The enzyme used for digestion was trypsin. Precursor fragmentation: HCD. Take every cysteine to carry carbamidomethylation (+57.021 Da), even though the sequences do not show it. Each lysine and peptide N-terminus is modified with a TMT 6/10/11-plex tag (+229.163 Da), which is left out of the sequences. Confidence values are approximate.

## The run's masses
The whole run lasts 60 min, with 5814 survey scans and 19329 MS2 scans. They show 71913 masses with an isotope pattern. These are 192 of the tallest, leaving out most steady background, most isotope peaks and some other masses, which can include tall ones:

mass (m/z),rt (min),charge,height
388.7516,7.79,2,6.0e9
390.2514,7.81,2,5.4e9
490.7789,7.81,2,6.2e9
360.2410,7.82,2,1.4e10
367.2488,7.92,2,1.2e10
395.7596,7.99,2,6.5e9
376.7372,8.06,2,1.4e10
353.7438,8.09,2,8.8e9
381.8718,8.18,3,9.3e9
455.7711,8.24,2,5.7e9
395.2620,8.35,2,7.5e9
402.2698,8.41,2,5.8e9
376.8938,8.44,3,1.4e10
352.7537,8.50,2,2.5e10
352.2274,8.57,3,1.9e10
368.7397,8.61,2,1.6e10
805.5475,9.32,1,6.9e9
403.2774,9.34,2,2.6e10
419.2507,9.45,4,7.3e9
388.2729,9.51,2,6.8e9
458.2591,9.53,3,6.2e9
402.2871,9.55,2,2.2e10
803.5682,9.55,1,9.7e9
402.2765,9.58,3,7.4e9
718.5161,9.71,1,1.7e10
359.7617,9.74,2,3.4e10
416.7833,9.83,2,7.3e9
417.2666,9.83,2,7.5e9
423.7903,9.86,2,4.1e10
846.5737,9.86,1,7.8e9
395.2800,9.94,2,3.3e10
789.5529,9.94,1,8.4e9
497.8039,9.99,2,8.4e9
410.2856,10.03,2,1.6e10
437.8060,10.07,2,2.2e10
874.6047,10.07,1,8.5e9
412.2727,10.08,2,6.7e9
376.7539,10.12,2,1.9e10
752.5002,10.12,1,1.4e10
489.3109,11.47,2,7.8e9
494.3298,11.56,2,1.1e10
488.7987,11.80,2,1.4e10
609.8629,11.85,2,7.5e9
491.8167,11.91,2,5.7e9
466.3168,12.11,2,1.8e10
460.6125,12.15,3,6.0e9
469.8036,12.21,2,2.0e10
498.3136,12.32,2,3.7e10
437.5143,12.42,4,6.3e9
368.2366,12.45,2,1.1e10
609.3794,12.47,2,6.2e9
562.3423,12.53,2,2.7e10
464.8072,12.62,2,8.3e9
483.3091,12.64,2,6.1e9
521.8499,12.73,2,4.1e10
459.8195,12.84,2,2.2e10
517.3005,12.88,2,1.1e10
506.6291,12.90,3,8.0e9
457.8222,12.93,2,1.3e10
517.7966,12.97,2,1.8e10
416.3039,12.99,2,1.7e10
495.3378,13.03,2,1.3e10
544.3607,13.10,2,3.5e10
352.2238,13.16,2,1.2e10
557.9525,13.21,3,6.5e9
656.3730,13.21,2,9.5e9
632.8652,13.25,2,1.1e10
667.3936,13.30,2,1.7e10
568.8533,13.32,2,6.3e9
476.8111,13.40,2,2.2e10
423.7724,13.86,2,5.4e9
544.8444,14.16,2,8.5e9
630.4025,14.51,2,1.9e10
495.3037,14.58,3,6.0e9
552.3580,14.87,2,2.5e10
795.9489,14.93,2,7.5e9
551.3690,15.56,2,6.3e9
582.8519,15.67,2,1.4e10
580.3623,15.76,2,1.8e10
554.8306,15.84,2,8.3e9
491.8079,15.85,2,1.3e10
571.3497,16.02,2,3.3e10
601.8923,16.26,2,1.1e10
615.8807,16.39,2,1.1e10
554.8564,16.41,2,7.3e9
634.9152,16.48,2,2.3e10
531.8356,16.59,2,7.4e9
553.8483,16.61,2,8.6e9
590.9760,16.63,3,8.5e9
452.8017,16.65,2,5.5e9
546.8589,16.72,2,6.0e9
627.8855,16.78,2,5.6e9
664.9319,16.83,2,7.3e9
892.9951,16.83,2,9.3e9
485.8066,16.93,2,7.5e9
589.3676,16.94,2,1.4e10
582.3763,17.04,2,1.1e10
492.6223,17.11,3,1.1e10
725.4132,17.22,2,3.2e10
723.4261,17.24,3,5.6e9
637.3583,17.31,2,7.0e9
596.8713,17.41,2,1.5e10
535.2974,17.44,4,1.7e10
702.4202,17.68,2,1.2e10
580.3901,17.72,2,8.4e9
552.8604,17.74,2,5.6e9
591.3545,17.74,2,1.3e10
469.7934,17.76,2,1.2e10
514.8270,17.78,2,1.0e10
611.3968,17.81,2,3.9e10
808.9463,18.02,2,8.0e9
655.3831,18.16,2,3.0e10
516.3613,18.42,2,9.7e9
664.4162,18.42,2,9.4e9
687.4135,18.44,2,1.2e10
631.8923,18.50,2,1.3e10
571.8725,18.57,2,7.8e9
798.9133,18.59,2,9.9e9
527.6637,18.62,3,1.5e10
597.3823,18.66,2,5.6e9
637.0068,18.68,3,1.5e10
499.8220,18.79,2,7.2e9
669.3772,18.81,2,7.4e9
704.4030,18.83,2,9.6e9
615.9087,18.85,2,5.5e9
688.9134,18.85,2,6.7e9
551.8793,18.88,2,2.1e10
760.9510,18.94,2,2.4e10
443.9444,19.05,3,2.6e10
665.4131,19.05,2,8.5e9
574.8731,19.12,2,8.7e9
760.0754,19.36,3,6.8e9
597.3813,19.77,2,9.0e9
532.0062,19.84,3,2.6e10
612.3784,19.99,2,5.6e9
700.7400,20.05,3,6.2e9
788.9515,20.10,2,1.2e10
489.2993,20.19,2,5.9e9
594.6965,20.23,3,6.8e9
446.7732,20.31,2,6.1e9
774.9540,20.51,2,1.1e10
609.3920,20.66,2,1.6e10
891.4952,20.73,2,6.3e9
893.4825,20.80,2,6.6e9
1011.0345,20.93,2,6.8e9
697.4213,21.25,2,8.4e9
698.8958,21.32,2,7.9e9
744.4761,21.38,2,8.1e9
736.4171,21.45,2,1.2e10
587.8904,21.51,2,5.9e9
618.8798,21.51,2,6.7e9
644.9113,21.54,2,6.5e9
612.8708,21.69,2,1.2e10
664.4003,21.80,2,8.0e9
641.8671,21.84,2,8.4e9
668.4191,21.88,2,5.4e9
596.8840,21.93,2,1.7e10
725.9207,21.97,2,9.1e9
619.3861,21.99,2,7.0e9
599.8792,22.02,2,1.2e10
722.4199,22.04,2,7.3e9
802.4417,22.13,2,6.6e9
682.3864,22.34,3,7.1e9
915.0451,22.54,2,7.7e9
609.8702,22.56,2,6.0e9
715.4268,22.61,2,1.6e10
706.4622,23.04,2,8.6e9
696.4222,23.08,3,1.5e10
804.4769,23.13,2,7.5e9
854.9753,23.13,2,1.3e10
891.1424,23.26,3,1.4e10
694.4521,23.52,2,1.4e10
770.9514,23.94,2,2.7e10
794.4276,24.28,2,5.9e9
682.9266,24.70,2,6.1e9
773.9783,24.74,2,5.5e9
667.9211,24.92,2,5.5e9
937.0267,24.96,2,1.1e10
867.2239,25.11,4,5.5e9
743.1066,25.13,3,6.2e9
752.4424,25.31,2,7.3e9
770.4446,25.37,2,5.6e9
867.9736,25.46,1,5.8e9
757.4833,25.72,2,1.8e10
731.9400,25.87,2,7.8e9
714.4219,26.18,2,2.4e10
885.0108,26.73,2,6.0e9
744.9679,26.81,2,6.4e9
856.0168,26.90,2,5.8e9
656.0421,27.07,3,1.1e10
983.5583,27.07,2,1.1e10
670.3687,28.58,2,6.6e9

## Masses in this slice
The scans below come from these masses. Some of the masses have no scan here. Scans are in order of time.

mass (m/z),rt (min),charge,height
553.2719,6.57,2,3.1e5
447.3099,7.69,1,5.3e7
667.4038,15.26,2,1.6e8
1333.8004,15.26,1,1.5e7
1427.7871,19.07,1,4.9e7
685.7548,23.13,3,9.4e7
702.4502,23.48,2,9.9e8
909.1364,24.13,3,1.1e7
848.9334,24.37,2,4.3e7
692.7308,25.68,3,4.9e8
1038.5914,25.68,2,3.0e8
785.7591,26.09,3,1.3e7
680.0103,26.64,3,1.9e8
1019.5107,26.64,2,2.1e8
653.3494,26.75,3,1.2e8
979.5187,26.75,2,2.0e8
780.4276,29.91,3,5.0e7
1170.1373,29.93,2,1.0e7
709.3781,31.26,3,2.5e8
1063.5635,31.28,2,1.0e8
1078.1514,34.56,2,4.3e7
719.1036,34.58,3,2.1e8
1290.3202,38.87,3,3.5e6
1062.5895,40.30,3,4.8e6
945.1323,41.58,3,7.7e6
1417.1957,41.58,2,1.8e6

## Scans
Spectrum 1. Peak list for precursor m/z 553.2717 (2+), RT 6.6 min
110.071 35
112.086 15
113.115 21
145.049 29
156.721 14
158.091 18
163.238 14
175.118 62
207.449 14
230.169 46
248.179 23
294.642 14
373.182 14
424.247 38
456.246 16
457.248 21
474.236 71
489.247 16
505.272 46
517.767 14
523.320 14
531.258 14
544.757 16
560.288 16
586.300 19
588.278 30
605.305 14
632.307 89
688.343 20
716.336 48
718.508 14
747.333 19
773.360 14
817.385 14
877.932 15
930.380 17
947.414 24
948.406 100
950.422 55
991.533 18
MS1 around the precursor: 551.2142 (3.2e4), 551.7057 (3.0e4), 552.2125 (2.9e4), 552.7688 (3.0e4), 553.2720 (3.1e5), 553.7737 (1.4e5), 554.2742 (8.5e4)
Annotation:
y1: 175.118
y5: 632.307
y6: 747.333
b2: 474.236
b3: 588.278
b4: 716.336
b5: 817.385
y1-NH3: 158.091
y3-NH3: 373.182
a3: 560.288
a4: 688.343
precursor-NH3(2+): 544.757
R-NH3 immonium: 112.086
cleaved tag: 230.169
First choice: EDNQTNR
Assignment confidence: 0.98

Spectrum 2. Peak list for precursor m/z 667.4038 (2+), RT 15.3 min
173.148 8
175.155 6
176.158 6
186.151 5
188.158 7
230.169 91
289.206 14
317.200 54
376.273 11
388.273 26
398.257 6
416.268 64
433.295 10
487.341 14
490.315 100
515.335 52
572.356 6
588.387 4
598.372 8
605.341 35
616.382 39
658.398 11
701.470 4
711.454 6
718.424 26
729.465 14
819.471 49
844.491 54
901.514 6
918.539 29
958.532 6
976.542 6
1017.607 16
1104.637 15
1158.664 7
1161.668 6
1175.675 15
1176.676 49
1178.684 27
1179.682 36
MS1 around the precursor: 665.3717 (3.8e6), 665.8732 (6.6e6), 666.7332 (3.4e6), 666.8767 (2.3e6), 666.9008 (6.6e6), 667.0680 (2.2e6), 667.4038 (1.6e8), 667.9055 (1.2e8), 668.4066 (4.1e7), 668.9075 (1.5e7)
Annotation:
y1: 376.273
y2: 433.295
y3: 490.315
y4: 605.341
y5: 718.424
y6: 819.471
y7: 918.539
y8: 1017.607
b1: 317.200
b2: 416.268
b3: 515.335
b4: 616.382
b5: 729.465
b6: 844.491
b7: 901.514
b8: 958.532
b2-H2O: 398.257
b4-H2O: 598.372
b5-H2O: 711.454
a1: 289.206
a2: 388.273
a3: 487.341
a4: 588.387
a5: 701.470
precursor-H2O(2+): 658.398
cleaved tag: 230.169
First choice: SVVTLDGGK
Assignment confidence: 0.99

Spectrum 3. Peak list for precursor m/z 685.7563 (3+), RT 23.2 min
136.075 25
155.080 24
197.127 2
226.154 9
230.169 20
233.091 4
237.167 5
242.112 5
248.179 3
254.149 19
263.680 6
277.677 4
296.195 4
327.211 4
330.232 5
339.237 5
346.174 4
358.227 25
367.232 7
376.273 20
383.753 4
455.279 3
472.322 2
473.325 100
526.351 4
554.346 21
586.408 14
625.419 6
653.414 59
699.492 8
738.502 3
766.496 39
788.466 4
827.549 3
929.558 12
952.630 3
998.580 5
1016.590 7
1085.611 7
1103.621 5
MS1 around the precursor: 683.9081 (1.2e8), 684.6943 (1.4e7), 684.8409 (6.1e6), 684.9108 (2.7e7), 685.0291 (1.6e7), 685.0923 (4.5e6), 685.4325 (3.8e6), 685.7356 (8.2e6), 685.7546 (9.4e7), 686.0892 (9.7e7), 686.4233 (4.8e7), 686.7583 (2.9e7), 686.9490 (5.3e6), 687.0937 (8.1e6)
Annotation:
y1: 376.273
y2: 473.325
y2(2+): 237.167
y3: 586.408
y4: 699.492
y7: 952.630
b1: 358.227
b2: 455.279
b3: 554.346
b4: 653.414
b5: 766.496
b6: 929.558
b7: 1016.590
b8: 1103.621
b7-H2O: 998.580
b8-H2O: 1085.611
a1: 330.232
a3: 526.351
a4: 625.419
a5: 738.502
int. PG: 155.080
int. PV: 197.127
int. SPG: 242.112
int. PGV: 254.149
int. PVV: 296.195
int. PGVL: 367.232
Y immonium: 136.075
cleaved tag: 230.169
First choice: QPVVIYSSPGVLLPK
Assignment confidence: 0.50
Lower-ranked matches: QPVVIYSSPGVILPK (0.50)
These differ only by I and L, which have the same mass.

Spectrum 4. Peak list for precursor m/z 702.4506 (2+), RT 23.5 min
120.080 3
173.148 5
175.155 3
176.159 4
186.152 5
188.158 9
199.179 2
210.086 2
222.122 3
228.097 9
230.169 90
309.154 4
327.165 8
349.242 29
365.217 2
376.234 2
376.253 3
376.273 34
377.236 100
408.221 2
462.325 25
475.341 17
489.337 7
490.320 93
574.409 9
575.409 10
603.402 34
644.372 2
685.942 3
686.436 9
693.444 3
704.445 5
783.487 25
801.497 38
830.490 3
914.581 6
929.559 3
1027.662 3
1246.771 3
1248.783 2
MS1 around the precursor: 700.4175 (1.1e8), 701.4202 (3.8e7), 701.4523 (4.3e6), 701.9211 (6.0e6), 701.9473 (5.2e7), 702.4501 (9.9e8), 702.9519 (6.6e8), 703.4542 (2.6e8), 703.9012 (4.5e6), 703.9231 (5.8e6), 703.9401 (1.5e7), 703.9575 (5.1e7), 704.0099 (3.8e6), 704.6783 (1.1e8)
Annotation:
y1: 376.273
y2: 475.341
y3: 574.409
y5: 801.497
y6: 914.581
y7: 1027.662
b1: 377.236
b2: 490.320
b3: 603.402
b5: 830.490
b6: 929.559
a1: 349.242
a2: 462.325
a3: 575.409
precursor-H2O(2+): 693.444
int. P(ox)N: 228.097
int. P(ox)NV: 327.165
F immonium: 120.080
cleaved tag: 230.169
First choice: FIIP(ox)NVVK
Assignment confidence: 0.40

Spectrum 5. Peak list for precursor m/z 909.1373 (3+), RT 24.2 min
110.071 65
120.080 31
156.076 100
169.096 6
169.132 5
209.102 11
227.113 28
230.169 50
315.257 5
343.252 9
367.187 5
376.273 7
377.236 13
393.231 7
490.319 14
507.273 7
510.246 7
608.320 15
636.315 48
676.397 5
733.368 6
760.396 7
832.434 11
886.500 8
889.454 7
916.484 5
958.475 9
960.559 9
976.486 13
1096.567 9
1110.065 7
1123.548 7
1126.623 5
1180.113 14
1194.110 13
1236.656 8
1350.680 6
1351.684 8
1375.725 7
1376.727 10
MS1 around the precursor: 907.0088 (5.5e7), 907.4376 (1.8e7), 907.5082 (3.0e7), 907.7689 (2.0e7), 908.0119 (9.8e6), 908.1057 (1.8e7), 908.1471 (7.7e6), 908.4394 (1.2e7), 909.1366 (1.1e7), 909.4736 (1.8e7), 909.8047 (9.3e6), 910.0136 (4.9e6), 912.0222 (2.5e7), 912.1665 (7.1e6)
Annotation:
y1: 156.076
y2: 227.113
y12: 1375.725
y20(2+): 1110.065
b1: 393.231
b3: 507.273
b4: 636.315
b5: 733.368
b6: 832.434
b7: 889.454
b8: 976.486
b9: 1123.548
b11: 1350.680
y2-H2O: 209.102
b8-H2O: 958.475
a4: 608.320
int. PA: 169.096
H immonium: 110.071
F immonium: 120.080
cleaved tag: 230.169
b11 isotope: 1351.684
y12 isotope: 1376.727
First choice: YGGEPVGSFVQPCLRPLMPAIAH
Assignment confidence: 0.99

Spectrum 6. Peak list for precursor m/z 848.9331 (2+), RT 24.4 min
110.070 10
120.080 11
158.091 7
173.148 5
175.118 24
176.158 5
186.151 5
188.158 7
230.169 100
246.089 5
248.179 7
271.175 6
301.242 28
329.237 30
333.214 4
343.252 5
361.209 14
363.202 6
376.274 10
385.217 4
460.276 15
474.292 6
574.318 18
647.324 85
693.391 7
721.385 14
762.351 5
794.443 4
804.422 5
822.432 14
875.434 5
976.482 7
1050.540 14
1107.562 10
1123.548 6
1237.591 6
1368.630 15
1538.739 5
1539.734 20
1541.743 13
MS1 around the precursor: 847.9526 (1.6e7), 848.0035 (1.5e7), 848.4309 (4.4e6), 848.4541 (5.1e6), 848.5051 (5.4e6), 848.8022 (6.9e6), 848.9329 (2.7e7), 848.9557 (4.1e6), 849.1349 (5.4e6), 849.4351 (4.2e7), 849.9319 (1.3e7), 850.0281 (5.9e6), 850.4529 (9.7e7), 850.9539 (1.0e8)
Annotation:
y1: 175.118
y6: 647.324
y7: 762.351
y8: 875.434
y9: 976.482
y10: 1123.548
y11: 1237.591
y12: 1368.630
b1: 329.237
b2: 460.276
b3: 574.318
b4: 721.385
b5: 822.432
b7: 1050.540
b8: 1107.562
y1-NH3: 158.091
y2-NH3: 271.175
y3-NH3: 385.217
b5-H2O: 804.422
a1: 301.242
a4: 693.391
a5: 794.443
int. MN: 246.089
F immonium: 120.080
cleaved tag: 230.169
First choice: VMNFTIDGMGNLR
Assignment confidence: 0.99

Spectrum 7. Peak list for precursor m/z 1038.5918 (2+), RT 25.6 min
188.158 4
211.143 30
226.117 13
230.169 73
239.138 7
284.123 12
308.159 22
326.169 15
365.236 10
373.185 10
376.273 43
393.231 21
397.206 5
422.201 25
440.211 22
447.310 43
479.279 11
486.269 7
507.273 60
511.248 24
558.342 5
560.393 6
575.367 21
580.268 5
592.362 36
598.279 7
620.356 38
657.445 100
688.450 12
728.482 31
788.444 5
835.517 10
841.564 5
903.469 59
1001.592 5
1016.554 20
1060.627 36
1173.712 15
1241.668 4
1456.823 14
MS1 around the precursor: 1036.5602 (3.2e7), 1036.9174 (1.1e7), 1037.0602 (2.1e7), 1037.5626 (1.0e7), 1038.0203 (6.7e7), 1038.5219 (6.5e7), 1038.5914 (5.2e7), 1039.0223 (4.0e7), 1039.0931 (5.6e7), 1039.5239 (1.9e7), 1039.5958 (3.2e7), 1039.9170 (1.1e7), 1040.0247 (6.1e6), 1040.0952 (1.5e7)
Annotation:
y1: 376.273
y2: 447.310
y3: 575.367
y4: 688.450
y5: 835.517
y7: 1060.627
y8: 1173.712
y11: 1456.823
b1: 393.231
b2: 507.273
b3: 620.356
b5: 788.444
b6: 903.469
b7: 1016.554
b9: 1241.668
y3-NH3: 558.342
a1: 365.236
a2: 479.279
a3: 592.362
int. LP: 211.143
int. PQ: 226.117
int. PAD: 284.123
int. DLP: 326.169
int. PQF: 373.185
int. LPAD: 397.206
int. LPQF: 486.269
cleaved tag: 230.169
First choice: YNLPADLPQFIQAK
Assignment confidence: 0.99

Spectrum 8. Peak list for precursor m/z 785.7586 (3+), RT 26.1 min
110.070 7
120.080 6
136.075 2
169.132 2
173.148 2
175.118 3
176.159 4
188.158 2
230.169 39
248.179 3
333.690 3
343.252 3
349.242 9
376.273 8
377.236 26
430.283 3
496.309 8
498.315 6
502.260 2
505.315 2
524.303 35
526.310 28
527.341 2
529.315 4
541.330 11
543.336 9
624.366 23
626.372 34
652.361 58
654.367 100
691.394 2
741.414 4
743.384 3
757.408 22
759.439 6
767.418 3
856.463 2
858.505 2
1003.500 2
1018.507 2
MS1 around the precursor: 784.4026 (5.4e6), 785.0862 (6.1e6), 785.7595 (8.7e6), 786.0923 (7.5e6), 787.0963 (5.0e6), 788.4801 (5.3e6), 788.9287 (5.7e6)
Annotation:
y1: 376.273
b1: 343.252
b5: 743.384
b6: 856.463
b7: 1003.500
F immonium: 120.080
cleaved tag: 230.169
First choice: LNDGNLM(ox)PVLGFGTFASK
Assignment confidence: 0.80
Lower-ranked matches: VTLTDVSQTSASLMWEK as its M+1 isotope (0.10)
Different peptides fit this precursor.

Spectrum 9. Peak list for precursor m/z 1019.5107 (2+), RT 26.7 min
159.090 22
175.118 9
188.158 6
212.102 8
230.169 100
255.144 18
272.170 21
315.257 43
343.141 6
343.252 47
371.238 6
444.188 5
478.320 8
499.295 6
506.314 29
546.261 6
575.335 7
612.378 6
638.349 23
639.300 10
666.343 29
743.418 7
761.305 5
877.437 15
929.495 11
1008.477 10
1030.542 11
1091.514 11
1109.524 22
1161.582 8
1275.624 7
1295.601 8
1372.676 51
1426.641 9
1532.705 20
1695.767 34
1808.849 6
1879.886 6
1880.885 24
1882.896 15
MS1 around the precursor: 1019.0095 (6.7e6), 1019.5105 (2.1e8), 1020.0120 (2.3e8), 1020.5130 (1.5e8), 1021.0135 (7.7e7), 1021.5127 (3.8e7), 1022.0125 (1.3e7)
Annotation:
y1: 175.118
y2: 272.170
y3: 371.238
y4: 499.295
y5: 612.378
y6: 743.418
y7: 929.495
y8: 1030.542
y9: 1161.582
y10: 1275.624
y11: 1372.676
y12: 1532.705
y13: 1695.767
b1: 343.252
b2: 506.314
b3: 666.343
b5: 877.437
b6: 1008.477
b7: 1109.524
b8: 1295.601
b9: 1426.641
y2-NH3: 255.144
b7-H2O: 1091.514
a1: 315.257
a2: 478.320
a3: 638.349
int. PN: 212.102
int. PNM: 343.141
int. PNMT: 444.188
int. PNMTWM: 761.305
W immonium: 159.090
cleaved tag: 230.169
First choice: IYCPNMTWMIQVPR
Assignment confidence: 0.99

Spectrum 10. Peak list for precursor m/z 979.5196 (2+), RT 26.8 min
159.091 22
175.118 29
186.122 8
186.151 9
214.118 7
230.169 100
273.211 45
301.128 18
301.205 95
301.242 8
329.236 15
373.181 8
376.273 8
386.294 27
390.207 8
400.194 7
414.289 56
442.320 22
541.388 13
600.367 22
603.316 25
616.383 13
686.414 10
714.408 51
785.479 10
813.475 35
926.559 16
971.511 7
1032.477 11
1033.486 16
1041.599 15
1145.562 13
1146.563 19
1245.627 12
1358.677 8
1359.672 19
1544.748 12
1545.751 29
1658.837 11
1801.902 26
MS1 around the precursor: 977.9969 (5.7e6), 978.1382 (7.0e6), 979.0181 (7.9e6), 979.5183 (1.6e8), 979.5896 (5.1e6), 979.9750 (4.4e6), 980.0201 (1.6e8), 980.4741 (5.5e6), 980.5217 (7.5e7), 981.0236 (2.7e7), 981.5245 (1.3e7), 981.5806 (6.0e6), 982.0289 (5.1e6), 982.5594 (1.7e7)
Annotation:
y1: 175.118
y3: 390.207
y5: 603.316
y8: 1032.477
y9: 1145.562
y11: 1358.677
y12: 1544.748
b1: 301.205
b2: 414.289
b3: 600.367
b4: 714.408
b5: 813.475
b6: 926.559
y3-NH3: 373.181
a1: 273.211
a2: 386.294
a4: 686.414
a5: 785.479
int. NV-CO: 186.122
int. NV: 214.118
int. WN: 301.128
int. WNV: 400.194
W immonium: 159.091
cleaved tag: 230.169
First choice: AIWNVINWENVSQR
Assignment confidence: 0.99

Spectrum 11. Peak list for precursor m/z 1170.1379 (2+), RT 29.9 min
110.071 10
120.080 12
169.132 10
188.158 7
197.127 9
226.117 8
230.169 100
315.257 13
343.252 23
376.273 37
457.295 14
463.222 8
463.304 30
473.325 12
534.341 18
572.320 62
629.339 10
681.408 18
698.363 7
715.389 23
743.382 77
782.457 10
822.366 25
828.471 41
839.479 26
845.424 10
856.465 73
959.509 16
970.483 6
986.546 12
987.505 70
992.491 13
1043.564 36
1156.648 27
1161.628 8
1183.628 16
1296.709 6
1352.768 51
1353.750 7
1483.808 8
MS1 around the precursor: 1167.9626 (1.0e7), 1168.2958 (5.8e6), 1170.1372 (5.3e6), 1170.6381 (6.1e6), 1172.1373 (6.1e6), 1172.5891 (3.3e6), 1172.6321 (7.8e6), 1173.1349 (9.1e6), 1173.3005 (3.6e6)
Annotation:
y1: 376.273
y2: 463.304
y3: 534.341
y4: 681.408
y5: 782.457
y6: 839.479
y7: 986.546
y8: 1043.564
y9: 1156.648
y11: 1352.768
y12: 1483.808
b1: 343.252
b2: 457.295
b3: 572.320
b4: 629.339
b5: 743.382
b6: 856.465
b7: 987.505
b9: 1183.628
b10: 1296.709
b7-NH3: 970.483
a1: 315.257
a5: 715.389
a6: 828.471
a7: 959.509
precursor-NH3(2+): 1161.628
int. PV-CO: 169.132
int. PV: 197.127
F immonium: 120.080
cleaved tag: 230.169
First choice: LNDGNLMPVLGFGTFASK
Assignment confidence: 0.99

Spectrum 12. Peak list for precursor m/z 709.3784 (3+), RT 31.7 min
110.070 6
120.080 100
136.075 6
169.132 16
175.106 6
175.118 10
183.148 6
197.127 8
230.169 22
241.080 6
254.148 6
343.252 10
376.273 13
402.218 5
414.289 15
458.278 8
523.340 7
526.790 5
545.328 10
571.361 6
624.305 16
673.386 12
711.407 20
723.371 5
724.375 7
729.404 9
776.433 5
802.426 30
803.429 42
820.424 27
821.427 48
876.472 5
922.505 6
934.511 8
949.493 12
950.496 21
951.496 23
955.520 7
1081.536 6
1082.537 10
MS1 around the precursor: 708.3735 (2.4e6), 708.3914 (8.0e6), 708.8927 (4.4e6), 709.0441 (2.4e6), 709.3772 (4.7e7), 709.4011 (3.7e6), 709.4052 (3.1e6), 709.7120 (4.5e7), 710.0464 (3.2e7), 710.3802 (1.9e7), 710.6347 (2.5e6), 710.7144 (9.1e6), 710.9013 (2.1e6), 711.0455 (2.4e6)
Annotation:
y1: 175.118
y6: 624.305
y7: 723.371
y8: 820.424
b1: 343.252
b2: 414.289
b3: 545.328
b4: 673.386
b5: 802.426
b6: 949.493
int. PV-CO: 169.132
int. PV: 197.127
int. PVG: 254.148
F immonium: 120.080
cleaved tag: 230.169
First choice: LAMQEFMILPVGASSFR
Assignment confidence: 0.99

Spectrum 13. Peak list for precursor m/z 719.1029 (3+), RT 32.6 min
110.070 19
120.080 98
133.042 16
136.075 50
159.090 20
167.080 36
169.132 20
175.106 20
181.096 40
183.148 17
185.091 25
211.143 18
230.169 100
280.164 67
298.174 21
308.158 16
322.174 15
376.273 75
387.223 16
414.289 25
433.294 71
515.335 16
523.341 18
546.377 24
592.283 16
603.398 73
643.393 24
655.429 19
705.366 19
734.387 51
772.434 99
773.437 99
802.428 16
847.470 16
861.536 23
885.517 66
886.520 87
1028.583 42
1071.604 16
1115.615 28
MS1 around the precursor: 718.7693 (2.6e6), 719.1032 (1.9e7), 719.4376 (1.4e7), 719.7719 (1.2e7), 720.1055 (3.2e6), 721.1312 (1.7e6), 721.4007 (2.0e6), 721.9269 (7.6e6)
Annotation:
y1: 376.273
y2: 433.294
y3: 546.377
y4: 603.398
b2: 414.289
b3: 515.335
b4: 643.393
b5: 772.434
b6: 885.517
int. LPS-H2O: 280.164
int. LPS: 298.174
cleaved tag: 230.169
b5 isotope: 773.437
First choice: AITQELPSLLGSIGLGK
Assignment confidence: 0.99

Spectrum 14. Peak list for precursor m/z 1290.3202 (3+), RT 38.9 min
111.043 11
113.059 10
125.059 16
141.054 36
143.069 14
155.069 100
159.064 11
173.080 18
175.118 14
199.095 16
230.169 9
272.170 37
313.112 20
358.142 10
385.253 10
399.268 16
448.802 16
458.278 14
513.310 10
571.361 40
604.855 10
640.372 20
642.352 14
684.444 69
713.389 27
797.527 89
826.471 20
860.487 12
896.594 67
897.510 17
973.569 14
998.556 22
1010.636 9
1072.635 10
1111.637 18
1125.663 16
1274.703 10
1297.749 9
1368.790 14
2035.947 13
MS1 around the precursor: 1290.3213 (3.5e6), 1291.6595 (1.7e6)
Annotation:
y1: 175.118
y2: 272.170
y3: 385.253
y4: 513.310
y5: 642.352
y6: 713.389
y7: 826.471
y8: 897.510
y9: 998.556
y10: 1111.637
y11: 1274.703
b2: 458.278
b3: 571.361
b4: 684.444
b5: 797.527
b6: 896.594
b7: 1010.636
b8: 1125.663
b10: 1297.749
b11: 1368.790
cleaved tag: 230.169
First choice: DLILLVNDTAAVAYDPM(ox)ENECYLTALAEQIPR as its M+2 isotope
Assignment confidence: 0.70
Lower-ranked matches: DLILLVNDTAAVAYDP(ox)MENECYLTALAEQIPR as its M+2 isotope (0.20)
Localization is not certain.

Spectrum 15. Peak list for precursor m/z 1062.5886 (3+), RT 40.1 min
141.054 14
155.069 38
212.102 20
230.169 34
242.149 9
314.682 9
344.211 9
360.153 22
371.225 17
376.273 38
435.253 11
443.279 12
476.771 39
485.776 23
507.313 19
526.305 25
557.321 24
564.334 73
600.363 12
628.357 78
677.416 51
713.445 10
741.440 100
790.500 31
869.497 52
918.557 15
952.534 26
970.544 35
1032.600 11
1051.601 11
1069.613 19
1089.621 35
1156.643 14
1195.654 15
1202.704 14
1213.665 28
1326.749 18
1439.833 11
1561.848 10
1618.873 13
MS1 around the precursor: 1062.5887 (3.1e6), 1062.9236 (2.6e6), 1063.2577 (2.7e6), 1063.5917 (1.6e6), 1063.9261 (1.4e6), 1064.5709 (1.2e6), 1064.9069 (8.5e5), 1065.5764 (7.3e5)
Annotation:
y1: 376.273
y2: 507.313
y3: 564.334
y4: 677.416
y5: 790.500
y6: 918.557
y7: 1032.600
y8: 1089.621
y9: 1202.704
y12: 1561.848
y13: 1618.873
b1: 344.211
b2: 443.279
b3: 557.321
b4: 628.357
b5: 741.440
b6: 869.497
b7: 970.544
b8: 1069.613
b9: 1156.643
b10: 1213.665
b11: 1326.749
b12: 1439.833
b7-H2O: 952.534
b8-H2O: 1051.601
b10-H2O: 1195.654
a4: 600.363
a5: 713.445
int. IQ: 242.149
int. PFD: 360.153
int. SGIL: 371.225
cleaved tag: 230.169
First choice: NVNAIQTVSGILQGPFDLGNQLLGMK
Assignment confidence: 0.99

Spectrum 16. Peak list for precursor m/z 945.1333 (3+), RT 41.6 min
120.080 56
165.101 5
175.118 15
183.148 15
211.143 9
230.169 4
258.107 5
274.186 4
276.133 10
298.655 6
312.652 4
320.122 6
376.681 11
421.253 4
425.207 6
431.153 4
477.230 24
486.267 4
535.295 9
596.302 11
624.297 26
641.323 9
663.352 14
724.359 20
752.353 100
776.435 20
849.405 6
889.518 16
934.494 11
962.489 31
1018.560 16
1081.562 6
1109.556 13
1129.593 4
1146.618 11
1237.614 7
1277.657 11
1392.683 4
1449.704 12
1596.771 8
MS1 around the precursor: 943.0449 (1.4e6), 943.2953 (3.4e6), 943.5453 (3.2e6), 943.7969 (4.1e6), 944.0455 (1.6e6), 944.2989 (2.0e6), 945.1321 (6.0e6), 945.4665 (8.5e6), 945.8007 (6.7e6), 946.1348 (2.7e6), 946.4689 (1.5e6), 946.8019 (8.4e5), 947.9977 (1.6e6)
Annotation:
y1: 175.118
y2: 274.186
y3: 421.253
y4: 535.295
y5: 663.352
y6: 776.435
y7: 889.518
y8: 1018.560
y9: 1146.618
y10: 1277.657
y11: 1392.683
y12: 1449.704
y13: 1596.771
b2: 477.230
b3: 624.297
b4: 752.353
b5: 849.405
b6: 962.489
b7: 1109.556
b8: 1237.614
y9-NH3: 1129.593
a3: 596.302
a4: 724.359
a6: 934.494
a7: 1081.562
int. PL-CO: 183.148
int. PL: 211.143
int. QE: 258.107
int. FQ: 276.133
int. FGD: 320.122
int. FQPL: 486.267
F immonium: 120.080
cleaved tag: 230.169
First choice: SCFQPLFQFGDMQEIIQNFVR
Assignment confidence: 0.99

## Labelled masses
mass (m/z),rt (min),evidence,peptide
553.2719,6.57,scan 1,EDNQTNR
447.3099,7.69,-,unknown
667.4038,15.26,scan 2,SVVTLDGGK
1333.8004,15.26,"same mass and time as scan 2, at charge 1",SVVTLDGGK
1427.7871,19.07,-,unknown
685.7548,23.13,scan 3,QPVVIYSSPGVLLPK (I or L uncertain)
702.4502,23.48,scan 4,FIIP(ox)NVVK (only a guess)
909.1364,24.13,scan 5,YGGEPVGSFVQPCLRPLMPAIAH
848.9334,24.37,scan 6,VMNFTIDGMGNLR
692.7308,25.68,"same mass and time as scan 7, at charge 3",YNLPADLPQFIQAK
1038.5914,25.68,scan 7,YNLPADLPQFIQAK
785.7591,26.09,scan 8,LNDGNLM(ox)PVLGFGTFASK (uncertain)
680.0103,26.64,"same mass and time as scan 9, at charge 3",IYCPNMTWMIQVPR
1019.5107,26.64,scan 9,IYCPNMTWMIQVPR
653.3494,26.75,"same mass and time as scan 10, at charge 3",AIWNVINWENVSQR
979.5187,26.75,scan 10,AIWNVINWENVSQR
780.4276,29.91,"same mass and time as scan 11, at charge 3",LNDGNLMPVLGFGTFASK
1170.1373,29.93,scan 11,LNDGNLMPVLGFGTFASK
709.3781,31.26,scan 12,LAMQEFMILPVGASSFR
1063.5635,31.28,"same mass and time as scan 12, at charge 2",LAMQEFMILPVGASSFR
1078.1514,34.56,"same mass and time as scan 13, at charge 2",AITQELPSLLGSIGLGK
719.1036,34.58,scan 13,AITQELPSLLGSIGLGK
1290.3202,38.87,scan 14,DLILLVNDTAAVAYDPM(ox)ENECYLTALAEQIPR as its M+2 isotope (site uncertain)
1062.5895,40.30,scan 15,NVNAIQTVSGILQGPFDLGNQLLGMK
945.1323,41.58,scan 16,SCFQPLFQFGDMQEIIQNFVR
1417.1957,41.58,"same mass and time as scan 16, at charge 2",SCFQPLFQFGDMQEIIQNFVR